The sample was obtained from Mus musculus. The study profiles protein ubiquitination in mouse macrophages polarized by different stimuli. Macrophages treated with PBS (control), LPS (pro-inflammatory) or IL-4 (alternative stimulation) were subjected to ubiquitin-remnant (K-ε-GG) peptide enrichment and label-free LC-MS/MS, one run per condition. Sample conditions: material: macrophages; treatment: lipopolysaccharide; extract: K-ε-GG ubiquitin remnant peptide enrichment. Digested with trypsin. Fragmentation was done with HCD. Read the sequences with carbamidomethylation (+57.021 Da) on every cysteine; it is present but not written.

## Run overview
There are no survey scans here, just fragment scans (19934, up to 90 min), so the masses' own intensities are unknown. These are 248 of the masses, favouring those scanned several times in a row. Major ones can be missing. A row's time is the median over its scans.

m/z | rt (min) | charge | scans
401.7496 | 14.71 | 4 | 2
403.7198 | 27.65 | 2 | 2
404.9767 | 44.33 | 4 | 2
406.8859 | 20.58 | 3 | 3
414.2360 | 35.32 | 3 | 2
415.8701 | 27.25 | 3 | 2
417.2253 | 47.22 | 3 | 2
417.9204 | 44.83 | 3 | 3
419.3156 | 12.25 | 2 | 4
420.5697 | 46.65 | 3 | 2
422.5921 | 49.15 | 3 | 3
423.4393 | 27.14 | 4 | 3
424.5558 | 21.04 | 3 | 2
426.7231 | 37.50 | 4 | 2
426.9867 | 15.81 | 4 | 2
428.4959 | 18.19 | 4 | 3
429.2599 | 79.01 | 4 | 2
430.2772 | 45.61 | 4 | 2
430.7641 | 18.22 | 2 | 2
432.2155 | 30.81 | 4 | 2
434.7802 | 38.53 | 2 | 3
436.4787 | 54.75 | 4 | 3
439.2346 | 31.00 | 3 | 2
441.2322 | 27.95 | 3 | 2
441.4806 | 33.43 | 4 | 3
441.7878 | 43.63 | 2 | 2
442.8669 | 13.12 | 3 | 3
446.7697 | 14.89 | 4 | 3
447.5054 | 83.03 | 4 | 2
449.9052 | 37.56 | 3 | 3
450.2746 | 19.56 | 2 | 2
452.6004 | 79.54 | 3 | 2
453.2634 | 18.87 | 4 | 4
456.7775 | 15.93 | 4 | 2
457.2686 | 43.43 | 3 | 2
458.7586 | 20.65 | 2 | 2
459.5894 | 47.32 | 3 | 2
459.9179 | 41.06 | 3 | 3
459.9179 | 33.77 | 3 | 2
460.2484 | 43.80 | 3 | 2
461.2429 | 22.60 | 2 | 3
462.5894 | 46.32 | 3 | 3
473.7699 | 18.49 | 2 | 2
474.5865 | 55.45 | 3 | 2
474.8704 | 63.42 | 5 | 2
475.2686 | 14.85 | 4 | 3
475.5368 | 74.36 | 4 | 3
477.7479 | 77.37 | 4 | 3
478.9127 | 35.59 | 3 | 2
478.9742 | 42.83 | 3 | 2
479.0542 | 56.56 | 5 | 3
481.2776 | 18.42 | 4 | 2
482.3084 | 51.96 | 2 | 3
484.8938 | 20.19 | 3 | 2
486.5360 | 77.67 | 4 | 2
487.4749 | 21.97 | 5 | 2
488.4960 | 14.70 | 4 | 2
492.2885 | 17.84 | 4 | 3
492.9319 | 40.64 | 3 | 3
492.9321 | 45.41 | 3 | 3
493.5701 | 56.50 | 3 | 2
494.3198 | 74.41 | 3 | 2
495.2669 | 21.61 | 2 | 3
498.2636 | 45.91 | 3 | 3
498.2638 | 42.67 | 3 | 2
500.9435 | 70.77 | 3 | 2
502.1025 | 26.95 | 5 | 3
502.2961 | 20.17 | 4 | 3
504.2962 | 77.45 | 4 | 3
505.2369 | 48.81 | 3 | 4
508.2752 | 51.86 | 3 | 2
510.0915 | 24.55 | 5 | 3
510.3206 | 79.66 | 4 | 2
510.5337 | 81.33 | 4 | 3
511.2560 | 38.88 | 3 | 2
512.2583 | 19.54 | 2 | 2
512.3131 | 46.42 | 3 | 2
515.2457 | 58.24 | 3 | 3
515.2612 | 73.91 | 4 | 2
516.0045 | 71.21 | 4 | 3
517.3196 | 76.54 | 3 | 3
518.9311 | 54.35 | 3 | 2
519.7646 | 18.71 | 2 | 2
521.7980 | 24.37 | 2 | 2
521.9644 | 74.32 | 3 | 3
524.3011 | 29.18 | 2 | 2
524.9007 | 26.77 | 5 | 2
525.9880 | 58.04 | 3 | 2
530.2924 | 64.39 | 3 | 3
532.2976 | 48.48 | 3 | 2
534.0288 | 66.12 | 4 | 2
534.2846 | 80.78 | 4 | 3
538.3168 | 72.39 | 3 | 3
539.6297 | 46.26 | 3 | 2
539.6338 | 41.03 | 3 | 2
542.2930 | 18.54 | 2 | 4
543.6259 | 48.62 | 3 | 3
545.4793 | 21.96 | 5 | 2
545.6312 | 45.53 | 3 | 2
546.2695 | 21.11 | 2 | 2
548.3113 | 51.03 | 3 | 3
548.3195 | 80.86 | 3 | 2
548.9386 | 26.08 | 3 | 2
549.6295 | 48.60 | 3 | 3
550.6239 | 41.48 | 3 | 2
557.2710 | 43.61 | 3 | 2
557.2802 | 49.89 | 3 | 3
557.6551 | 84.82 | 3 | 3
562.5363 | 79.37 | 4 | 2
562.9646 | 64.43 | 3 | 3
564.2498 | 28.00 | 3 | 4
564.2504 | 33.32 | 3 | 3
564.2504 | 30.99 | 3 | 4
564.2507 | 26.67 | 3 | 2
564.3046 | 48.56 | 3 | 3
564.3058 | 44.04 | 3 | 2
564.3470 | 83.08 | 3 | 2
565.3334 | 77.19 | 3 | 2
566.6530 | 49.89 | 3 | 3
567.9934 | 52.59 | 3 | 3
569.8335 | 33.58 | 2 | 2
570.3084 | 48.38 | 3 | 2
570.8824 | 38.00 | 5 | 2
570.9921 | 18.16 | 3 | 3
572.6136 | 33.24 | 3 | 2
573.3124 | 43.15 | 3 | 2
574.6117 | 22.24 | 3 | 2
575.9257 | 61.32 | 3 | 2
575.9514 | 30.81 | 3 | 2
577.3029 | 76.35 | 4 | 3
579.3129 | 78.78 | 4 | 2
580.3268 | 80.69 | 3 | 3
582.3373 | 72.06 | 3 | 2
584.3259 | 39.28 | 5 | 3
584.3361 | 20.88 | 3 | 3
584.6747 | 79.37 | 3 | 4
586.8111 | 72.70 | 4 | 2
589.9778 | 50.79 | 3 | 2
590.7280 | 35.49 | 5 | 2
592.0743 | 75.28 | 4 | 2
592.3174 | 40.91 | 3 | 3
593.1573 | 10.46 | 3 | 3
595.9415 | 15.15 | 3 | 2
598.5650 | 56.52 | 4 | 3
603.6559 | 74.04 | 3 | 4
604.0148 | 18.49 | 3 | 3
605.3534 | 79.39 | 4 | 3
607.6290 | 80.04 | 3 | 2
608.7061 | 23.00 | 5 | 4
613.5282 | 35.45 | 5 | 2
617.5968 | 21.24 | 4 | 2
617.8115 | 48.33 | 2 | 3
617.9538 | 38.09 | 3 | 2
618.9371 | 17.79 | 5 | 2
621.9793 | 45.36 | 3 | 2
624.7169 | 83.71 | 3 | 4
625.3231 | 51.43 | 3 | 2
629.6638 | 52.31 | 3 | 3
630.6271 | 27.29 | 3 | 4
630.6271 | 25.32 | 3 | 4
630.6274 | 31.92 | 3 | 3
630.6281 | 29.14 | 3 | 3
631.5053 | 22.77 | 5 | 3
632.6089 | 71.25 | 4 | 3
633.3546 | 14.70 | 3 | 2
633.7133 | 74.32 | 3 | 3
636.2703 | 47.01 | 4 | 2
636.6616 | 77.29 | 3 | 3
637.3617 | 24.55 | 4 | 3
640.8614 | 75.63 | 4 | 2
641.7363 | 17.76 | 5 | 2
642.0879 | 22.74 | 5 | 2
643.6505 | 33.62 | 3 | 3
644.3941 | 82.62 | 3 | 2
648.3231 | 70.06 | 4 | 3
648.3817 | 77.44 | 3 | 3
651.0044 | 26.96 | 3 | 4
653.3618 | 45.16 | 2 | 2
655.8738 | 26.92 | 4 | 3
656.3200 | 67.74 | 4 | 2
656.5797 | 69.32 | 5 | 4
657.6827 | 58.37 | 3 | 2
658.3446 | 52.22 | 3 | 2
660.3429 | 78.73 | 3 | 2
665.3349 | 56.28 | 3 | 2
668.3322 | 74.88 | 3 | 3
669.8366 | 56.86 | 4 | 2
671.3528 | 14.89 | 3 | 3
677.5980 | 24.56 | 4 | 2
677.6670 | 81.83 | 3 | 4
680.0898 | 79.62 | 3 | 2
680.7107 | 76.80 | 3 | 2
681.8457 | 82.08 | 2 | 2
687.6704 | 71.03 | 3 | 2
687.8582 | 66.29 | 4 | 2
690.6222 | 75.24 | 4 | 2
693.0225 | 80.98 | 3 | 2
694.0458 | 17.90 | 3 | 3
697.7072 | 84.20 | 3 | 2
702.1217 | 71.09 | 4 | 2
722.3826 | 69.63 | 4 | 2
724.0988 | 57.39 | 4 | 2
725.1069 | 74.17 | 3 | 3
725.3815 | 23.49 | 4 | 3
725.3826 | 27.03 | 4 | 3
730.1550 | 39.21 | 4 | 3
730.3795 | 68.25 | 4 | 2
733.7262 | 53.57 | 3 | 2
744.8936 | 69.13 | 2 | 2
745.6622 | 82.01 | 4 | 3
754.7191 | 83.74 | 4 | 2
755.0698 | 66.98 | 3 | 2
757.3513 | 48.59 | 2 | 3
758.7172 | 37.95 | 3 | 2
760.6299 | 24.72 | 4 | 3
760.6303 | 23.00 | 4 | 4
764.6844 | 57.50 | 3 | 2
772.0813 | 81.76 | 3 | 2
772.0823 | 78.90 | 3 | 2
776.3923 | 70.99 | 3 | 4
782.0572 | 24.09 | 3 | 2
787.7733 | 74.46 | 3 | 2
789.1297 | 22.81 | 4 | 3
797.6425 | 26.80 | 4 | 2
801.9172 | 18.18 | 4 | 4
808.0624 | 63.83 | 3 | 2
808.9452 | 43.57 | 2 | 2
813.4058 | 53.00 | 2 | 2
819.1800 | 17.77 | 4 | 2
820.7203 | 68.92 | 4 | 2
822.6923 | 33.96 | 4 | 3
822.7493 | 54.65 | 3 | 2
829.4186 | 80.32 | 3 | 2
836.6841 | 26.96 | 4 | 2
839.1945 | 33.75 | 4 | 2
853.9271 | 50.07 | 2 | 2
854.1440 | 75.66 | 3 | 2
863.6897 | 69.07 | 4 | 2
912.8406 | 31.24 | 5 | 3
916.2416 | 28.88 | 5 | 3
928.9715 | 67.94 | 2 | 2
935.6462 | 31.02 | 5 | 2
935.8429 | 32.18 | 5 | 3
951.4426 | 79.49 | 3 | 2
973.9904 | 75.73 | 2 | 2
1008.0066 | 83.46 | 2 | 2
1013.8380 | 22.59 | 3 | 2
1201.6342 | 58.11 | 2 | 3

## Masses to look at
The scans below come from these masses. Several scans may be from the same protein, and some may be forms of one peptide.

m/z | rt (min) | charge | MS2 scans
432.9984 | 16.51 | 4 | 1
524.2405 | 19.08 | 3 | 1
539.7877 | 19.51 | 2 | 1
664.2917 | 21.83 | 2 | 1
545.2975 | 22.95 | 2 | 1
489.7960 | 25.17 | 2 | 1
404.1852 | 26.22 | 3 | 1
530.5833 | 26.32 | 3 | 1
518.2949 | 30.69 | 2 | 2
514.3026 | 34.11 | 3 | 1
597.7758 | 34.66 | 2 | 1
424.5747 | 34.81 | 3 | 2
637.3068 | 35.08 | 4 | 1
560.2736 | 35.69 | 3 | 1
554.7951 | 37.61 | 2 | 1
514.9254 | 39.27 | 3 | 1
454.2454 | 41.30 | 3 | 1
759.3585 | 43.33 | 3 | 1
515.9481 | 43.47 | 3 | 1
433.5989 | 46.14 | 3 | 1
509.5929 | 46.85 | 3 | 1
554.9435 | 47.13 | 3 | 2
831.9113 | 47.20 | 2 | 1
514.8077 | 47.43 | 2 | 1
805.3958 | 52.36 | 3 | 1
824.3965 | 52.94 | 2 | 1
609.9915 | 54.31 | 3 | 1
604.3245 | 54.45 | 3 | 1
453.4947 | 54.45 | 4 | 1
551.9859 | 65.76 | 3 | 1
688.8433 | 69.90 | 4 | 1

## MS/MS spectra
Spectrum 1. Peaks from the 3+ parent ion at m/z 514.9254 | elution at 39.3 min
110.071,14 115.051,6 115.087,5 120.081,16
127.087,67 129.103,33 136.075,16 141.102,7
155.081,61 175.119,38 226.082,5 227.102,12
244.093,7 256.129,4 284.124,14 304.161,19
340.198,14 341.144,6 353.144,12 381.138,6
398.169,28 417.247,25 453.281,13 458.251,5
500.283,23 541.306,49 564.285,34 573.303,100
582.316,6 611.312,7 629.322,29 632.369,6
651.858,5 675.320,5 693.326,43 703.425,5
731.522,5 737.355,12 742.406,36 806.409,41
Ranked matches: {"GPENPK[GG]LEM[Oxidation]LER": "99%"}
Fragment ions: y1 +R = 175.119, y2 +E = 304.161, y3 +L = 417.247, y4 +M[Oxidation] = 564.285, y5 +E = 693.326, y6 +L = 806.409, y8++ +PK[GG] = 573.303, b2 +GP = 155.081, b3 +E = 284.124, b4 +N = 398.169, b6 +PK[GG] = 737.355, y4-CH4SO = 500.283, y5-CH4SO = 629.322, y5-H2O = 675.320, y6-CH4SO = 742.406, y8-CH4SO++ = 541.306, b4-NH3 = 381.138, a2 = 127.087, a3 = 256.129, internal-EN-H2O = 226.082, internal-PE = 227.102, internal-EN = 244.093, internal-PK[GG] = 340.198, internal-PEN = 341.144, internal-PK[GG]L = 453.281

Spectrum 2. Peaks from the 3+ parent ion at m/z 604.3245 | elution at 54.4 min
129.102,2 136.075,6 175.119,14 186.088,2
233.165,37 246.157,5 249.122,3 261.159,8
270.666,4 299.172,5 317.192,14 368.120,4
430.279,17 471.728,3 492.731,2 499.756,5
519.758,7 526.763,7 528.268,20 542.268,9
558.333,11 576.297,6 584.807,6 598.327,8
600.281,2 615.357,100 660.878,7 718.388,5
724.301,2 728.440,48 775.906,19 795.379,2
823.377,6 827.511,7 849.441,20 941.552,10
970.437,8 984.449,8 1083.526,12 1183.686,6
Ranked matches: {"LFDDHK[GG]NVLGQLAAR": "99%"}
Fragment ions: y1 +R = 175.119, y2 +A = 246.157, y3 +A = 317.192, y4 +L = 430.279, y5 +Q = 558.333, y6 +G = 615.357, y7 +L = 728.440, y8 +V = 827.511, y9 +N = 941.552, y10 +K[GG] = 1183.686, y11++ +H = 660.878, y12++ +D = 718.388, y13++ +D = 775.906, y14++ +F = 849.441, b2 +LF = 261.159, b7 = 984.449, b7++ = 492.731, b8 +V = 1083.526, b8++ = 542.268, a2 = 233.165, precursor-H2O+++ = 598.327, internal-GQ = 186.088, internal-LGQ = 299.172, internal-DDH = 368.120

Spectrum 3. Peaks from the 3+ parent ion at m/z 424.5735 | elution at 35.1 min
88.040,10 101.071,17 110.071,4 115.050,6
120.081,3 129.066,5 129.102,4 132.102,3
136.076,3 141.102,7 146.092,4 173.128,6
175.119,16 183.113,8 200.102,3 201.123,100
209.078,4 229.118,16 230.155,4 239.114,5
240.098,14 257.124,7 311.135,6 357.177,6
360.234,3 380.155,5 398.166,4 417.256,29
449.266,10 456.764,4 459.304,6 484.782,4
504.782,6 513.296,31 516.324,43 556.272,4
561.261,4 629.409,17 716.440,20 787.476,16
Ranked matches: {"DLQQASLVK[GG]R": "99%"}
Fragment ions: y1 +R = 175.119, y2 +K[GG] = 417.256, y3 +V = 516.324, y4 +L = 629.409, y5 +S = 716.440, y6 +A = 787.476, b2 +DL = 229.118, b3 +Q = 357.177, b5 +QA = 556.272, y7-H2O++ = 449.266, y8-H2O++ = 513.296, a1 = 88.040, a2 = 201.123, internal-QA = 200.102, internal-QQ = 257.124, imm Q = 101.071

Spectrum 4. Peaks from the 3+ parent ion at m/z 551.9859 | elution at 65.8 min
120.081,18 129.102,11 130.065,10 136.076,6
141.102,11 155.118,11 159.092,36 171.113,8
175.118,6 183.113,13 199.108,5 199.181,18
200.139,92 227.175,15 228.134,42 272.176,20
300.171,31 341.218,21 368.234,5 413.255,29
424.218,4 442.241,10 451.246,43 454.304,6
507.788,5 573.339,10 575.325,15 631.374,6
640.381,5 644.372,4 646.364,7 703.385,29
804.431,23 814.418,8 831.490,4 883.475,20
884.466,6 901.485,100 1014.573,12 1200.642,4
Ranked matches: {"NIIIWLPTGAGK[GG]TR": "99%"}
Fragment ions: y1 +R = 175.118, y4 +GK[GG]T = 575.325, y5 +A = 646.364, y6 +G = 703.385, y7 +T = 804.431, y8 +P = 901.485, y8++ = 451.246, y9 +L = 1014.573, y9++ = 507.788, y10 +W = 1200.642, b2 +NI = 228.134, b3 +I = 341.218, b4 +I = 454.304, b5 +W = 640.381, y8-H2O = 883.475, y8-NH3 = 884.466, y8-H2O++ = 442.241, a2 = 200.139, internal-PT-CO = 171.113, internal-PT = 199.108, internal-II-CO = 199.181, internal-II = 227.175, internal-IW-CO = 272.176, internal-IW = 300.171, internal-IIW = 413.255, imm W = 159.092

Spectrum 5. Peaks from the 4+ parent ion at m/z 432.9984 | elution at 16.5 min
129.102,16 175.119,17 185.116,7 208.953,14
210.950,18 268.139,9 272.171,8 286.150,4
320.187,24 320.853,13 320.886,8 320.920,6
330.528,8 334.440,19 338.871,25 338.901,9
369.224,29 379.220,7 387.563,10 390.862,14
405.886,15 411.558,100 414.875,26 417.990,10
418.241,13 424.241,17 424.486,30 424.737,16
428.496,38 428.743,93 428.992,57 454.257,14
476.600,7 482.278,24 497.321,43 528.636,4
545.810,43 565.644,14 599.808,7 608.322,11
Ranked matches: {"QRPTRPPRQDKPPR": "90%"}
Fragment ions: y1 +R = 175.119, y2 +P = 272.171, y3 +P = 369.224, y3++ = 185.116, y4 +K = 497.321, y9++ = 545.810, y12+++ +PTR = 482.278, b5++ = 320.187, b8+++ +PPR = 330.528, b10+++ +QD = 411.558, b11+++ +K = 454.257, b2-NH3 = 268.139, b10-NH3++ = 608.322, precursor-H2O++++ = 428.496, precursor-NH3++++ = 428.743, precursor-NH3++++ isotope = 428.992

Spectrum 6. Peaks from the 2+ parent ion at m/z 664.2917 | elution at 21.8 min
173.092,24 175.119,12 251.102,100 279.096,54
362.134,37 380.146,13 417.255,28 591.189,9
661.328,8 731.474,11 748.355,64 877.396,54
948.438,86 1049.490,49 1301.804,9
Ranked matches: {"DYTAESDEK[GG]R": "99%"}
Fragment ions: y1 +R = 175.119, y2 +K[GG] = 417.255, y4 +DE = 661.328, y5 +S = 748.355, y6 +E = 877.396, y7 +A = 948.438, y8 +T = 1049.490, b2 +DY = 279.096, b3 +T = 380.146, b3-H2O = 362.134, a2 = 251.102, internal-TA = 173.092

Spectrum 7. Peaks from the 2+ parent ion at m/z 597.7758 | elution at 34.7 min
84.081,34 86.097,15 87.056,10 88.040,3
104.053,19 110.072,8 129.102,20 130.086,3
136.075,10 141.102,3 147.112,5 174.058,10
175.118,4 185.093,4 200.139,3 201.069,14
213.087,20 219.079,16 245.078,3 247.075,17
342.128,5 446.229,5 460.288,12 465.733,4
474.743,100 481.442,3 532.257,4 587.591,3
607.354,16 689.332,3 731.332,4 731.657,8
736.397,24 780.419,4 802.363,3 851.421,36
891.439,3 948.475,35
Ranked matches: {"MDPDEFK[GG]AK": "99%"}
Fragment ions: y1 +K = 147.112, y3 +K[GG]A = 460.288, y4 +F = 607.354, y5 +E = 736.397, y6 +D = 851.421, y7 +P = 948.475, y7++ = 474.743, y8++ +D = 532.257, b2 +MD = 247.075, y1-H2O = 129.102, y1-NH3 = 130.086, y2-H2O = 200.139, y7-H2O++ = 465.733, a2 = 219.079, internal-DP-CO = 185.093, internal-DP = 213.087, internal-DE = 245.078, internal-PDE = 342.128, internal-PDEFK[GG] = 731.332, imm K-NH3 = 84.081, imm D = 88.040, imm M = 104.053

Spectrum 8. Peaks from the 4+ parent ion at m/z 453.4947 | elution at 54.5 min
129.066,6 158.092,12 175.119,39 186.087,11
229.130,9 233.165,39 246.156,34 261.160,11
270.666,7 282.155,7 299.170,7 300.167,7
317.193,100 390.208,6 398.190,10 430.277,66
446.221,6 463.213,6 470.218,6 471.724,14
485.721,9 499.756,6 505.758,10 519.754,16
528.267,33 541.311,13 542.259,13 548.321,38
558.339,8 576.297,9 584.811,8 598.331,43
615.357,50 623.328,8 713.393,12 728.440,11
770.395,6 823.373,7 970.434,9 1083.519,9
Same neutral mass as scan 2, at another charge and at about the same time. The peaks in common include scan 2's b8++, y1, y2, y3, y4, y5, y6 and y7.
Ranked matches: {"LFDDHK[GG]NVLGQLAAR": "99%"}
Fragment ions: y1 +R = 175.119, y2 +A = 246.156, y3 +A = 317.193, y4 +L = 430.277, y5 +Q = 558.339, y6 +G = 615.357, y7 +L = 728.440, b2 +LF = 261.160, b8 = 1083.519, b8++ = 542.259, y1-NH3 = 158.092, y2-NH3 = 229.130, y3-NH3 = 300.167, y5-NH3 = 541.311, y6-NH3 = 598.331, a2 = 233.165, internal-GQ = 186.087, internal-LGQ = 299.170

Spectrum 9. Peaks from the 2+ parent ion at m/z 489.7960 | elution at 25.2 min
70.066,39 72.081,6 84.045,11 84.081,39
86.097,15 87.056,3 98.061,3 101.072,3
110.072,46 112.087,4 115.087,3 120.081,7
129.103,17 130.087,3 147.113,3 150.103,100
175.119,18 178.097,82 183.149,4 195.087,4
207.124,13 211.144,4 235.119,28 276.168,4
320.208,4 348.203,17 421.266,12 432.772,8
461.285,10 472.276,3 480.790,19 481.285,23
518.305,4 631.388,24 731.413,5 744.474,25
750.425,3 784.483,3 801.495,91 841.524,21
Ranked matches: {"HPLLSQKR": "99%"}
Fragment ions: y1 +R = 175.119, y4 +SQK = 518.305, y5 +L = 631.388, y6 +L = 744.474, y7 +P = 841.524, y7++ = 421.266, b2 +HP = 235.119, b3 +L = 348.203, b4 +L = 461.285, a2 = 207.124, a3 = 320.208, precursor-H2O++ = 480.790, precursor-NH3++ = 481.285, internal-PL-CO = 183.149, internal-PL = 211.144, imm P = 70.066, imm Q-NH3 = 84.045, imm K-NH3 = 84.081, imm L/I = 86.097, imm Q = 101.072, imm H = 110.072, imm R-NH3 = 112.087

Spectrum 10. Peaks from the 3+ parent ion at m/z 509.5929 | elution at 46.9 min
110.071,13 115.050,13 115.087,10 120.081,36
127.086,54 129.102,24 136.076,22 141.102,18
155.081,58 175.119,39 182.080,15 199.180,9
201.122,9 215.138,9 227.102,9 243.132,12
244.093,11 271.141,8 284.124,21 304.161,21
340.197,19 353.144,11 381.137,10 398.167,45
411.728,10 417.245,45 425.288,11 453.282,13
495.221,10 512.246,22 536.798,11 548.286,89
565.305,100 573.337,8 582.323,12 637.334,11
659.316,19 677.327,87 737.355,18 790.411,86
Against scan 1, this peptide measures about 16.00 Da lighter. Recurring here: scan 1's b2, b3, b4, b6, y1, y2 and y3. Moved by the same mass, divided by the ion's charge: scan 1's y4 to 548.286, y5 to 677.327, y6 to 790.411, y8++ to 565.305.
Ranked matches: {"GPENPK[GG]LEMLER": "99%"}
Fragment ions: y1 +R = 175.119, y2 +E = 304.161, y3 +L = 417.245, y4 +M = 548.286, y5 +E = 677.327, y6 +L = 790.411, y8++ +PK[GG] = 565.305, b2 +GP = 155.081, b3 +E = 284.124, b4 +N = 398.167, b5 +P = 495.221, b6 +K[GG] = 737.355, y5-H2O = 659.316, b4-NH3 = 381.137, a2 = 127.086, internal-LE-CO = 215.138, internal-PE = 227.102, internal-LE = 243.132, internal-EN = 244.093, internal-PK[GG] = 340.197, internal-PK[GG]L = 453.282, internal-PK[GG]LE = 582.323

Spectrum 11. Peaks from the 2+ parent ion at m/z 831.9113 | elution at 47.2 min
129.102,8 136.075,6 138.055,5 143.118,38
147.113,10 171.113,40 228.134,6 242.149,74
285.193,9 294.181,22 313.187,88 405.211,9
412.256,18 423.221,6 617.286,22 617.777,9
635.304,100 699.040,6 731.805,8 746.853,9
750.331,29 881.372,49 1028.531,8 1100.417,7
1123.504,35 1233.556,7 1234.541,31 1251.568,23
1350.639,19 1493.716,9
Ranked matches: {"AVAAVQK[GG]MDPDEFK": "99%"}
Fragment ions: y1 +K = 147.113, y2 +F = 294.181, y3 +E = 423.221, y5 +PD = 635.304, y6 +D = 750.331, y7 +M = 881.372, y8 +K[GG] = 1123.504, y9 +Q = 1251.568, y10 +V = 1350.639, y12++ +AA = 746.853, b2 +AV = 171.113, b3 +A = 242.149, b4 +A = 313.187, b5 +V = 412.256, b9 = 1028.531, y1-H2O = 129.102, y3-H2O = 405.211, y5-H2O = 617.286, y9-H2O = 1233.556, y9-NH3 = 1234.541, y9-NH3++ = 617.777, a2 = 143.118, a4 = 285.193, internal-VQ = 228.134

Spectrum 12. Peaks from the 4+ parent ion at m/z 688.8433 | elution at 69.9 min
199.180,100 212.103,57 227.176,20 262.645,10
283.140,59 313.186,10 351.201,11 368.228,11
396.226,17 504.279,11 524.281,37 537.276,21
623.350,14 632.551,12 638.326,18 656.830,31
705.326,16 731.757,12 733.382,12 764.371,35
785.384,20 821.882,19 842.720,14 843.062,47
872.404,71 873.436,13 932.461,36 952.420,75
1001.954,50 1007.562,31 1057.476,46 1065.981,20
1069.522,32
Ranked matches: {"LIPNAIQVCTDSEK[GG]HFFTSFGAR": "99%"}
Fragment ions: y5 = 537.276, y6 +T = 638.326, y7 +F = 785.384, y8 +F = 932.461, y9 +H = 1069.522, y12++ +SEK[GG] = 764.371, y13++ +D = 821.882, y14++ +T = 872.404, y15++ +C = 952.420, y16++ +V = 1001.954, y17++ +Q = 1065.981, y21+++ = 842.720, b2 +LI = 227.176, y17-NH3++ = 1057.476, a2 = 199.180, internal-PN = 212.103, internal-PNA = 283.140, internal-AIQ = 313.186, internal-IPNA = 396.226, internal-PNAIQ = 524.281, internal-PNAIQV = 623.350

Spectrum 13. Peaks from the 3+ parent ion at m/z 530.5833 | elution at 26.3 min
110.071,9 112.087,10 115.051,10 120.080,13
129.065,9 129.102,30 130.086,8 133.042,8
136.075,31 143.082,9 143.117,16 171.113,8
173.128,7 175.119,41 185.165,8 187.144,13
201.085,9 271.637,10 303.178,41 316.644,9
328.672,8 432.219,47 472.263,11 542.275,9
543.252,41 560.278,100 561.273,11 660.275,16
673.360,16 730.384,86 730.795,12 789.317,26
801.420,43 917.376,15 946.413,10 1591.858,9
Ranked matches: {"CK[GG]DAAEAGLQEQR": "99%"}
Fragment ions: y1 +R = 175.119, y2 +Q = 303.178, y3 +E = 432.219, y4 +Q = 560.278, y5 +L = 673.360, y6 +G = 730.384, y7 +A = 801.420, b5 = 660.275, b6 +E = 789.317, b8 +AG = 917.376, y4-NH3 = 543.252, y4-H2O++ = 271.637, y5-NH3++ = 328.672, a1 = 133.042, internal-AG = 129.065, internal-AA = 143.082, internal-GL-CO = 143.117, internal-GL = 171.113, internal-AE = 201.085, imm R-NH3 = 112.087

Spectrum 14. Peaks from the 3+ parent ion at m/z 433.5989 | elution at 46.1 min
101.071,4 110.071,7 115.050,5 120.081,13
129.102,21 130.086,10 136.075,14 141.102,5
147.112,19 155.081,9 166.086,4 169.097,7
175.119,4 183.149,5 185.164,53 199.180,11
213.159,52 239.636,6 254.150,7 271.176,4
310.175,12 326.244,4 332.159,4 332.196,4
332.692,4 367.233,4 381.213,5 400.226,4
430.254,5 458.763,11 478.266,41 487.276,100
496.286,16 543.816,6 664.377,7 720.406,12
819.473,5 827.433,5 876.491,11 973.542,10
Ranked matches: {"VLLPGVK[GG]PAYK": "99%"}
Fragment ions: y1 +K = 147.112, y2 +Y = 310.175, y3 +A = 381.213, y4 +P = 478.266, y4++ = 239.636, y5 +K[GG] = 720.406, y6 +V = 819.473, y7 +G = 876.491, y8 +P = 973.542, y8++ = 487.276, y9++ +L = 543.816, b2 +VL = 213.159, b3 +L = 326.244, y1-H2O = 129.102, y1-NH3 = 130.086, a2 = 185.164, internal-PA-CO = 141.102, internal-PG = 155.081, internal-PA = 169.097, internal-PGV = 254.150, internal-PAY = 332.159, internal-LPGV = 367.233, internal-PGVK[GG] = 496.286, internal-PGVK[GG]PA = 664.377, imm Y = 136.075

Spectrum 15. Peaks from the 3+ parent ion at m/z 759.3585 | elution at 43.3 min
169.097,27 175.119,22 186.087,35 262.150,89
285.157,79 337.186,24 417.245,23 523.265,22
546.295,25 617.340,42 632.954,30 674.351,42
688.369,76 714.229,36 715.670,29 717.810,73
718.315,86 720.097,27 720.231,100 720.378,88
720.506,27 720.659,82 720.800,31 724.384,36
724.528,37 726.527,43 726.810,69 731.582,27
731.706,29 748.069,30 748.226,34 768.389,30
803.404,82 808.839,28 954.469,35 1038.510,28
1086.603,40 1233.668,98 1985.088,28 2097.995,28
Ranked matches: {"IQHLEFSCSEK[GG]EQEIER": "90%"}
Fragment ions: y1 +R = 175.119, y3 +IE = 417.245, y4 +E = 546.295, y5 +Q = 674.351, y6 +E = 803.404, y7++ +K[GG] = 523.265, b6 = 768.389

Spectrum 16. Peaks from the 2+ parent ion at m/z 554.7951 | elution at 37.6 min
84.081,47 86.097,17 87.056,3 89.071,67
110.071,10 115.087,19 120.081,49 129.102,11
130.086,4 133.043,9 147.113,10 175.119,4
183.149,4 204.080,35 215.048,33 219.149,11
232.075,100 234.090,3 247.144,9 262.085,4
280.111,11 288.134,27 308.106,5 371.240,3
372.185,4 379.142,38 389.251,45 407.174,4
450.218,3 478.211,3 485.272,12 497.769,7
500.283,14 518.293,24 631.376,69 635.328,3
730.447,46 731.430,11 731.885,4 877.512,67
Ranked matches: {"ACFVLEK[GG]K": "99%"}
Fragment ions: y1 +K = 147.113, y2 +K[GG] = 389.251, y3 +E = 518.293, y4 +L = 631.376, y5 +V = 730.447, y6 +F = 877.512, b2 +AC = 232.075, b3 +F = 379.142, b4 +V = 478.211, y1-H2O = 129.102, y1-NH3 = 130.086, y2-H2O = 371.240, y3-H2O = 500.283, a2 = 204.080, a4 = 450.218, internal-FV-CO = 219.149, internal-FV = 247.144, internal-CF-CO = 280.111, internal-CF = 308.106, internal-EK[GG] = 372.185, internal-CFV = 407.174, internal-LEK[GG] = 485.272, imm K-NH3 = 84.081, imm L/I = 86.097, imm F = 120.081, imm C(cam) = 133.043

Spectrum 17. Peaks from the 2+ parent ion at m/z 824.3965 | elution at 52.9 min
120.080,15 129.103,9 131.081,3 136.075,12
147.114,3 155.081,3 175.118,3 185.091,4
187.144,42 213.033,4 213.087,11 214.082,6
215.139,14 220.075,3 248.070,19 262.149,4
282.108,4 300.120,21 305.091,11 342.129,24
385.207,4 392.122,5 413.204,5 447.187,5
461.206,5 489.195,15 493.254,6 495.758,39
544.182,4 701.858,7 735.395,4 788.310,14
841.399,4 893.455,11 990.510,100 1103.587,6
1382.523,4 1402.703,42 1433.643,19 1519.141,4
Ranked matches: unassigned

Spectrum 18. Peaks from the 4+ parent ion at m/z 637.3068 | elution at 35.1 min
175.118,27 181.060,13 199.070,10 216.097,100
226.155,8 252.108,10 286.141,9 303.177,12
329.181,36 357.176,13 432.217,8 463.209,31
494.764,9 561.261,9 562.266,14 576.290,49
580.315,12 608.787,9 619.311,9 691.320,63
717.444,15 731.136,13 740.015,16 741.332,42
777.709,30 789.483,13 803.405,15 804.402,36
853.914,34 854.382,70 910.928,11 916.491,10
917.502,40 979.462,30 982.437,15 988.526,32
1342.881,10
Ranked matches: {"SQLLM[Oxidation]HNPKPCK[GG]QYDLCQR": "95%"}
Fragment ions: y1 +R = 175.118, y2 +Q = 303.177, y3 +C = 463.209, y4 +L = 576.290, y5 +D = 691.320, y6 +Y = 854.382, y7 +Q = 982.437, y10++ +PCK[GG] = 741.332, y12++ +PK = 853.914, y13++ +N = 910.928, y14++ +H = 979.462, y16+++ +LM[Oxidation] = 740.015, y17+++ +L = 777.709, b2 +SQ = 216.097, b3 +L = 329.181, b14+++ = 619.311, b2-NH3 = 199.070, internal-PK = 226.155, internal-HN = 252.108

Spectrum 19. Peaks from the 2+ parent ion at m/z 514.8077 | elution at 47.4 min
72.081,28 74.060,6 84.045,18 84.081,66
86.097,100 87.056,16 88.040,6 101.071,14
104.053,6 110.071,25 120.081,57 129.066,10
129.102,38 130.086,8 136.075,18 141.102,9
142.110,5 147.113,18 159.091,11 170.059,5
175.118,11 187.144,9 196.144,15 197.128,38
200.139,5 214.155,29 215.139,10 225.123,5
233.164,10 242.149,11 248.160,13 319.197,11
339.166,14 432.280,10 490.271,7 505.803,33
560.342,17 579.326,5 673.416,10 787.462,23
Ranked matches: {"QINIQLATK": "99%"}
Fragment ions: y1 +K = 147.113, y2 +T = 248.160, y3 +A = 319.197, y4 +L = 432.280, y5 +Q = 560.342, y6 +I = 673.416, y7 +N = 787.462, b2 +QI = 242.149, y1-H2O = 129.102, y1-NH3 = 130.086, b2-NH3 = 225.123, b3-NH3 = 339.166, b5-H2O = 579.326, a1 = 101.071, a2 = 214.155, precursor-H2O++ = 505.803, imm T = 74.060, imm Q-NH3 = 84.045, imm K-NH3 = 84.081, imm L/I = 86.097, imm N = 87.056

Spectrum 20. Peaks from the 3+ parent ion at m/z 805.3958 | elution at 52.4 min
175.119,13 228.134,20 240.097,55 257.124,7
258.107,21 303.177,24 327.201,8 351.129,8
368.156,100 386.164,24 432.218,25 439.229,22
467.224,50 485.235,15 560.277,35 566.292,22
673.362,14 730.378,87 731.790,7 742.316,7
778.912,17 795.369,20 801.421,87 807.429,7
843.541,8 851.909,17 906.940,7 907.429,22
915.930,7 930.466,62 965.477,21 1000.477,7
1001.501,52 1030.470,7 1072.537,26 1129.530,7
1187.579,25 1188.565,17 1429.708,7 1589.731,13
Compared with scan 13, this peptide measures about 824.44 Da heavier. Shared peaks include that scan's y1, y2, y3, y4, y5, y6 and y7.
Ranked matches: {"EQQVVQLCK[GG]DAAEAGLQEQR": "99%"}
Fragment ions: y1 +R = 175.119, y2 +Q = 303.177, y3 +E = 432.218, y4 +Q = 560.277, y5 +L = 673.362, y6 +G = 730.378, y7 +A = 801.421, y8 +E = 930.466, y9 +A = 1001.501, y10 +A = 1072.537, y12 +K[GG]D = 1429.708, y13 +C = 1589.731, y13++ = 795.369, y14++ +L = 851.909, y15++ +Q = 915.930, y16++ +V = 965.477, b2 +EQ = 258.107, b3 +Q = 386.164, b4 +V = 485.235, y15-H2O++ = 906.940, y15-NH3++ = 907.429, b2-H2O = 240.097, b3-H2O = 368.156, b4-H2O = 467.224, b5-H2O = 566.292, b7-H2O = 807.429, internal-QV = 228.134, internal-QQ = 257.124, internal-QVV = 327.201

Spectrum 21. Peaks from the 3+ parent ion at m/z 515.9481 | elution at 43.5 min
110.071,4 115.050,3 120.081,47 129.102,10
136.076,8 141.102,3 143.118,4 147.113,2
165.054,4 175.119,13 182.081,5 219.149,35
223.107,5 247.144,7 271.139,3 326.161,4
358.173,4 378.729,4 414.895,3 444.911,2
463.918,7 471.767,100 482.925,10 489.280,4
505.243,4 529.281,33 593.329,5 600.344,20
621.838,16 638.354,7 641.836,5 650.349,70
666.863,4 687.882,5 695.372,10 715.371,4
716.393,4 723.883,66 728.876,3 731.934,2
Ranked matches: {"VFK[GG]DWRPGGTIR": "99%"}
Fragment ions: y1 +R = 175.119, y6 = 600.344, y7++ +R = 378.729, y8++ +W = 471.767, y9++ +D = 529.281, y10++ +K[GG] = 650.349, y11++ +F = 723.883, y11+++ = 482.925, b2 +VF = 247.144, b3 +K[GG] = 489.280, y10-NH3++ = 641.836, y11-NH3++ = 715.371, a2 = 219.149, internal-GG = 115.050, internal-K[GG]D = 358.173, internal-FK[GG]D = 505.243, imm F = 120.081

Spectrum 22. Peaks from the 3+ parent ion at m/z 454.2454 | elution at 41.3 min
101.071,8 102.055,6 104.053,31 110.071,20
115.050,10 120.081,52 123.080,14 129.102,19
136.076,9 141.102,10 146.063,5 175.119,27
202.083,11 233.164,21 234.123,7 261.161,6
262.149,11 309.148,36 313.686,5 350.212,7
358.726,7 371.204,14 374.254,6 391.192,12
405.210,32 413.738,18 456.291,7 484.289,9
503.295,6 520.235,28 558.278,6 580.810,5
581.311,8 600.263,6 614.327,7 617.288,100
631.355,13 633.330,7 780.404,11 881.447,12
Ranked matches: {"LFK[GG]QLPDTER": "99%"}
Fragment ions: y1 +R = 175.119, y3 +TE = 405.210, y4 +D = 520.235, y5 +P = 617.288, y5++ = 309.148, b2 +LF = 261.161, b3 +K[GG] = 503.295, b4 +Q = 631.355, y5-NH3 = 600.263, b4-NH3 = 614.327, a2 = 233.164, internal-K[GG]Q = 371.204, internal-K[GG]QL = 484.289, imm Q = 101.071, imm E = 102.055, imm F = 120.081

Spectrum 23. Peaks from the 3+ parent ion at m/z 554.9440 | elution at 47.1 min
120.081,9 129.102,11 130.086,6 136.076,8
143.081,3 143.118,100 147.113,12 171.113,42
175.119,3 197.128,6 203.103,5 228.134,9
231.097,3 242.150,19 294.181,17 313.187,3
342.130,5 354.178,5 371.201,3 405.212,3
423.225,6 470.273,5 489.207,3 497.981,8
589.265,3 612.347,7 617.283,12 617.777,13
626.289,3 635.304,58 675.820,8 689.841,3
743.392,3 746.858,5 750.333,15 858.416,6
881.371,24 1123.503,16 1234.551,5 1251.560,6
The same neutral mass as scan 11, in a different charge state and at about the same time. Shared peaks include that scan's y2, y3, y5, y6, y7, y8, y9 and y12++.
Ranked matches: {"AVAAVQK[GG]MDPDEFK": "99%"}
Fragment ions: y1 +K = 147.113, y2 +F = 294.181, y3 +E = 423.225, y5 +PD = 635.304, y6 +D = 750.333, y7 +M = 881.371, y8 +K[GG] = 1123.503, y9 +Q = 1251.560, y9++ = 626.289, y10++ +V = 675.820, y12++ +AA = 746.858, b2 +AV = 171.113, b3 +A = 242.150, b4 +A = 313.187, y1-H2O = 129.102, y1-NH3 = 130.086, y3-H2O = 405.212, y9-NH3 = 1234.551, y9-NH3++ = 617.777, a2 = 143.118, internal-AA = 143.081, internal-VQ = 228.134, internal-PDE = 342.130, internal-QK[GG] = 371.201, internal-VQK[GG] = 470.273, imm F = 120.081

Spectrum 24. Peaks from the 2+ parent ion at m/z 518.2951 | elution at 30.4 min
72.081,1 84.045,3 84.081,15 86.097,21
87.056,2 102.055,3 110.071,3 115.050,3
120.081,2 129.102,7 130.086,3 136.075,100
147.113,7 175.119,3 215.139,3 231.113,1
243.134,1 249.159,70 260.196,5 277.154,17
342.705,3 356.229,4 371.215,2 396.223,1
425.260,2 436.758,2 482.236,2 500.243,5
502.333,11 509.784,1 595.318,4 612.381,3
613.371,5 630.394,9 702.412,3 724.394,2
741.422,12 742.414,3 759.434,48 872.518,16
Ranked matches: {"YLEQK[GG]LK": "99%"}
Fragment ions: y1 +K = 147.113, y2 +L = 260.196, y3 +K[GG] = 502.333, y4 +Q = 630.394, y5 +E = 759.434, y6 +L = 872.518, y6++ = 436.758, b2 +YL = 277.154, y1-H2O = 129.102, y1-NH3 = 130.086, y4-H2O = 612.381, y4-NH3 = 613.371, y5-H2O = 741.422, y5-NH3 = 742.414, y5-H2O++ = 371.215, a2 = 249.159, precursor-NH3++ = 509.784, internal-LE-CO = 215.139, internal-LE = 243.134, internal-K[GG]L = 356.229, internal-EQK[GG]-H2O = 482.236, internal-EQK[GG] = 500.243, imm E-H2O = 84.045, imm K-NH3 = 84.081, imm L/I = 86.097, imm E = 102.055, imm Y = 136.075

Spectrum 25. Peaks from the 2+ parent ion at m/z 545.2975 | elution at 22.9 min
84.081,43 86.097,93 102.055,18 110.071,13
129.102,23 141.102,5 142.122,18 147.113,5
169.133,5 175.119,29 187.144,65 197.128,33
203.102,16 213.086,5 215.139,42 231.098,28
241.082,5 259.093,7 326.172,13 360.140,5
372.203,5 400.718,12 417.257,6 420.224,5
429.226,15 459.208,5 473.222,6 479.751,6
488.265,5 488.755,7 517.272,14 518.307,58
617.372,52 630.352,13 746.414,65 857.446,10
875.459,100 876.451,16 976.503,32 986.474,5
Ranked matches: {"LTEEVTK[GG]R": "99%"}
Fragment ions: y1 +R = 175.119, y2 +K[GG] = 417.257, y3 +T = 518.307, y4 +V = 617.372, y5 +E = 746.414, y6 +E = 875.459, y7 +T = 976.503, y7++ = 488.755, b2 +LT = 215.139, b4 +EE = 473.222, y6-H2O = 857.446, y6-H2O++ = 429.226, y7-H2O++ = 479.751, b2-H2O = 197.128, b3-H2O = 326.172, a2 = 187.144, internal-TE-CO = 203.102, internal-TE-H2O = 213.086, internal-TE = 231.098, internal-EE-H2O = 241.082, internal-EE = 259.093, internal-TEE = 360.140, internal-TEEV = 459.208, imm L/I = 86.097, imm E = 102.055

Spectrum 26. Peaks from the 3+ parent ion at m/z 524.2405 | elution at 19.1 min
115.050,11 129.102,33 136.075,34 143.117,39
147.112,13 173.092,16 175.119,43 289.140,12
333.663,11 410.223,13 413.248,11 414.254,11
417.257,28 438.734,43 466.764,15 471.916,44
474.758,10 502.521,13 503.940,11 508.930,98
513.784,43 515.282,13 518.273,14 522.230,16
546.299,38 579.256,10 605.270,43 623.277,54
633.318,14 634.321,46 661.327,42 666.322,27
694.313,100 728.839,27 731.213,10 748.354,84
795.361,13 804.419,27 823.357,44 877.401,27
Relative to scan 6, this peptide measures about 243.13 Da heavier. Shared peaks include that scan's y1, y2, y4, y5 and y6. Shifted by that mass: scan 6's b2 to 522.230 (b4 here), b3 to 623.277 (b5 here).
Ranked matches: {"SRDYTAESDEK[GG]R": "99%"}
Fragment ions: y1 +R = 175.119, y2 +K[GG] = 417.257, y3 +E = 546.299, y4 +D = 661.327, y5 +S = 748.354, y6 +E = 877.401, b4 = 522.230, b5 +T = 623.277, b6 +A = 694.313, b7 +E = 823.357, b5-H2O = 605.270, a6 = 666.322, a7 = 795.361, internal-TA = 173.092, imm Y = 136.075

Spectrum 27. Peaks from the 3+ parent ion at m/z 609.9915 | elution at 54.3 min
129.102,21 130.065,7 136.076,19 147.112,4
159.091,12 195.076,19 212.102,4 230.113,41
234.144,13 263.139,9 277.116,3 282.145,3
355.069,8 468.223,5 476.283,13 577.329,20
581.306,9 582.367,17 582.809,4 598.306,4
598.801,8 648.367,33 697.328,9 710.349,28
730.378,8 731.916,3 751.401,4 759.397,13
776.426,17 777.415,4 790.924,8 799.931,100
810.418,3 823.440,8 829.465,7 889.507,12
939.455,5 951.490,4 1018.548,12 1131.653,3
Ranked matches: {"TQPPSWLELQATK[GG]SK": "99%"}
Fragment ions: y1 +K = 147.112, y2 +S = 234.144, y3 +K[GG] = 476.283, y4 +T = 577.329, y5 +A = 648.367, y6 +Q = 776.426, y7 +L = 889.507, y8 +E = 1018.548, y12++ = 751.401, y13++ +P = 799.931, b2 +TQ = 230.113, b6 = 697.328, b7 +L = 810.418, b8 +E = 939.455, y1-H2O = 129.102, y6-NH3 = 759.397, y13-H2O++ = 790.924, b2-H2O = 212.102, internal-PPS = 282.145, internal-PPSW = 468.223, internal-PPSWL = 581.306, internal-PPSWLE = 710.349, imm W = 159.091

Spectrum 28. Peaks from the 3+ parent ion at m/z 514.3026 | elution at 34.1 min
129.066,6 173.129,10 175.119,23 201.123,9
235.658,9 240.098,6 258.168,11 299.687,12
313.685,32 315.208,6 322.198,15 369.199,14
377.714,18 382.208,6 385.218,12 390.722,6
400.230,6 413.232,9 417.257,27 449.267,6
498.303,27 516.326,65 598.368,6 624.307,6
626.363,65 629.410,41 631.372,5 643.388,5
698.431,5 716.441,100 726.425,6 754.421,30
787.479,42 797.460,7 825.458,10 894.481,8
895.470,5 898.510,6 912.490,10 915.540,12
Against scan 3, this peptide measures about 269.19 Da heavier. Shared peaks include that scan's y1, y2, y3, y4, y5 and y6. Moved by the same mass: scan 3's b2 to 498.303 (b4 here), b3 to 626.363 (b5 here), b5 to 825.458 (b7 here).
Ranked matches: {"IRDLQQASLVK[GG]R": "99%"}
Fragment ions: y1 +R = 175.119, y2 +K[GG] = 417.257, y3 +V = 516.326, y4 +L = 629.410, y4++ = 315.208, y5 +S = 716.441, y6 +A = 787.479, y7 +Q = 915.540, b3 +IRD = 385.218, b4 +L = 498.303, b5 +Q = 626.363, b5++ = 313.685, b6 +Q = 754.421, b6++ = 377.714, b7 +A = 825.458, b7++ = 413.232, b8 +S = 912.490, y2-NH3 = 400.230, y5-H2O = 698.431, y7-NH3 = 898.510, y7-H2O++ = 449.267, b6-NH3++ = 369.199, b8-H2O = 894.481, b8-NH3 = 895.470, a5 = 598.368, a6 = 726.425, a7 = 797.460, internal-SL-CO = 173.129, internal-SL = 201.123

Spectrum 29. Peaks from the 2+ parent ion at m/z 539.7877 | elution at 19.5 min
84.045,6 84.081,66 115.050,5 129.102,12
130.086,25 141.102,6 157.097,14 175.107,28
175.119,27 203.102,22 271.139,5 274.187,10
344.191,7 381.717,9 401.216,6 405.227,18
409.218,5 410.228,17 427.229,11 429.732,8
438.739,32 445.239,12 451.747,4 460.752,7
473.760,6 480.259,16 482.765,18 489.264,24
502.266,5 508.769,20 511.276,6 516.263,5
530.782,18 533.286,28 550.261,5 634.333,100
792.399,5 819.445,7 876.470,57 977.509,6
Ranked matches: {"TTK[GG]TQMVR": "99%"}
Fragment ions: y1 +R = 175.119, y2 +V = 274.187, y3 +M = 405.227, y4 +Q = 533.286, y5 +T = 634.333, y6 +K[GG] = 876.470, y6++ = 438.739, y7 +T = 977.509, y7++ = 489.264, b2 +TT = 203.102, b3 +K[GG] = 445.239, y4-NH3 = 516.263, y6-H2O++ = 429.732, y7-H2O++ = 480.259, b3-H2O = 427.229, a2 = 175.107, precursor-H2O++ = 530.782, internal-TK[GG] = 344.191, imm Q-NH3 = 84.045

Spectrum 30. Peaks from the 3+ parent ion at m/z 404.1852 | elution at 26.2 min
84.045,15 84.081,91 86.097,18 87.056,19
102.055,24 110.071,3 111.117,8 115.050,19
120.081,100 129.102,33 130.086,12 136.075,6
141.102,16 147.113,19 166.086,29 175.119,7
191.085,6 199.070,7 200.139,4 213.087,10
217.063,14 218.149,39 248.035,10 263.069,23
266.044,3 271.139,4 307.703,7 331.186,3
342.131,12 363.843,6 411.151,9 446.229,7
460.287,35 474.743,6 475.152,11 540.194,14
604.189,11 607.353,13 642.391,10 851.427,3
Compared with scan 7, this peptide measures about 16.00 Da heavier. Recurring here: scan 7's y1, y3, y4, y6 and y7++. Moved by the same mass: that scan's b2 to 263.069.
Ranked matches: {"M[Oxidation]DPDEFK[GG]AK": "99%"}
Fragment ions: y1 +K = 147.113, y2 +A = 218.149, y3 +K[GG] = 460.287, y4 +F = 607.353, y6 +DE = 851.427, y7++ +P = 474.743, b2 +M[Oxidation]D = 263.069, b4 +PD = 475.152, b5 +E = 604.189, y1-H2O = 129.102, y1-NH3 = 130.086, y2-H2O = 200.139, b2-CH4SO = 199.070, b4-CH4SO = 411.151, b5-CH4SO = 540.194, internal-PDE = 342.131, imm E-H2O = 84.045, imm K-NH3 = 84.081, imm E = 102.055, imm F = 120.081

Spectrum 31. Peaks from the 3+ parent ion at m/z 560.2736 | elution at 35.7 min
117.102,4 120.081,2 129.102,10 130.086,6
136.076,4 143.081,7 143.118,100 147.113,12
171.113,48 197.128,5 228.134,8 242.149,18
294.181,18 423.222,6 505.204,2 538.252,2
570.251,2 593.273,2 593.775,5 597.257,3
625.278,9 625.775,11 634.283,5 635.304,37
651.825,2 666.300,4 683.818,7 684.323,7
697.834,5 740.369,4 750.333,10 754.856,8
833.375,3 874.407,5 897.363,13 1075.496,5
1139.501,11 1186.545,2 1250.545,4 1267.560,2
Compared with scan 23, the neutral mass is about 15.99 Da heavier. The peaks in common include scan 23's b2, b3, y1, y2, y3, y5 and y6. Moved by the same mass, divided by the ion's charge: that scan's y7 to 897.363, y8 to 1139.501, y9 to 1267.560, y9++ to 634.283, y10++ to 683.818.
Ranked matches: {"AVAAVQK[GG]M[Oxidation]DPDEFK": "99%"}
Fragment ions: y1 +K = 147.113, y2 +F = 294.181, y3 +E = 423.222, y4 +D = 538.252, y5 +P = 635.304, y6 +D = 750.333, y7 +M[Oxidation] = 897.363, y8 +K[GG] = 1139.501, y8++ = 570.251, y9 +Q = 1267.560, y9++ = 634.283, y10++ +V = 683.818, y12++ +AA = 754.856, b2 +AV = 171.113, b3 +A = 242.149, y1-H2O = 129.102, y1-NH3 = 130.086, y8-CH4SO = 1075.496, y9-NH3 = 1250.545, y9-H2O++ = 625.278, y9-NH3++ = 625.775, a2 = 143.118, internal-AA = 143.081, internal-VQ = 228.134, internal-K[GG]M[Oxidation]D = 505.204, imm F = 120.081, y10++ isotope = 684.323

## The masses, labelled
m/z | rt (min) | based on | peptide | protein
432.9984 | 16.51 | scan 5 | QRPTRPPRQDKPPR | Prrc2c
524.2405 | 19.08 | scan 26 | SRDYTAESDEK[GG]R | Gramd1b
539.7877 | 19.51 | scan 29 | TTK[GG]TQMVR | Dhx58
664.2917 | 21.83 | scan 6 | DYTAESDEK[GG]R | Gramd1b
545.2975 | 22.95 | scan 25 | LTEEVTK[GG]R | Myo7a
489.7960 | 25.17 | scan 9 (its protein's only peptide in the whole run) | HPLLSQKR | Mis18bp1 (rests on one peptide)
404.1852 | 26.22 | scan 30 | M[Oxidation]DPDEFK[GG]AK | Dhx58
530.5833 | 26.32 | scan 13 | CK[GG]DAAEAGLQEQR | Dhx58
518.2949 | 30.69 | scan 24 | YLEQK[GG]LK | Dhx58
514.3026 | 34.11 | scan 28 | IRDLQQASLVK[GG]R | Dhx58
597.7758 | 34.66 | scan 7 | MDPDEFK[GG]AK | Dhx58
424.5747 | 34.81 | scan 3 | DLQQASLVK[GG]R | Dhx58
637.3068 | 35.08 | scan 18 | SQLLM[Oxidation]HNPKPCK[GG]QYDLCQR | Dhx58
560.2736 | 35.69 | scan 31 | AVAAVQK[GG]M[Oxidation]DPDEFK | Dhx58
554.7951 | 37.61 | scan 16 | ACFVLEK[GG]K | Maged1
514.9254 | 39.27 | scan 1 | GPENPK[GG]LEM[Oxidation]LER | Dhx58
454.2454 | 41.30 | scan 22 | LFK[GG]QLPDTER | Gramd1b
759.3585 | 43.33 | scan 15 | IQHLEFSCSEK[GG]EQEIER | Hvcn1
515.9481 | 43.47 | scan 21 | VFK[GG]DWRPGGTIR | Dhx58
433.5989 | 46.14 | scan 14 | VLLPGVK[GG]PAYK | Myo7a
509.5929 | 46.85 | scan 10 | GPENPK[GG]LEMLER | Dhx58
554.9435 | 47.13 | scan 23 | AVAAVQK[GG]MDPDEFK | Dhx58
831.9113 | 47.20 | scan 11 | AVAAVQK[GG]MDPDEFK | Dhx58
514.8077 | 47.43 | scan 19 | QINIQLATK | Hvcn1
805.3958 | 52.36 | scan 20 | EQQVVQLCK[GG]DAAEAGLQEQR | Dhx58
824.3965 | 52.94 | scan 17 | unknown | -
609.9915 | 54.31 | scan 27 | TQPPSWLELQATK[GG]SK | Myo7a
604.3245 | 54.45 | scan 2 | LFDDHK[GG]NVLGQLAAR | Dhx58
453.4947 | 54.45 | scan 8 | LFDDHK[GG]NVLGQLAAR | Dhx58
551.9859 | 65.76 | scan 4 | NIIIWLPTGAGK[GG]TR | Dhx58
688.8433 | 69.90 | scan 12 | LIPNAIQVCTDSEK[GG]HFFTSFGAR | Gramd1b

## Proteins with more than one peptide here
- Scans 1, 2, 3, 4, 7, 8, 10, 11, 13, 18, 20, 21, 23, 24, 28, 29, 30 and 31: 13 peptides of ATP-dependent RNA helicase DHX58 (Dhx58, Q99J87). These scans cover residues 19-32, 149-155, 205-223, 259-278, 315-322, 330-356, 506-533 and 600-611 of its 678 residues.
- Scans 6, 12, 22 and 26: 4 peptides of Protein Aster-B (Gramd1b, Q80TI0). These scans cover residues 101-110, 167-189 and 723-734 of its 738 residues.
- Scans 14, 25 and 27: 3 peptides of Unconventional myosin-VIIa (Myo7a, P97479). These scans cover residues 687-697, 1122-1129 and 1241-1255 of its 2215 residues.
- Scans 15 and 19: 2 peptides of Voltage-gated hydrogen channel 1 (Hvcn1, Q3U2S8). These scans cover residues 229-254 of its 269 residues.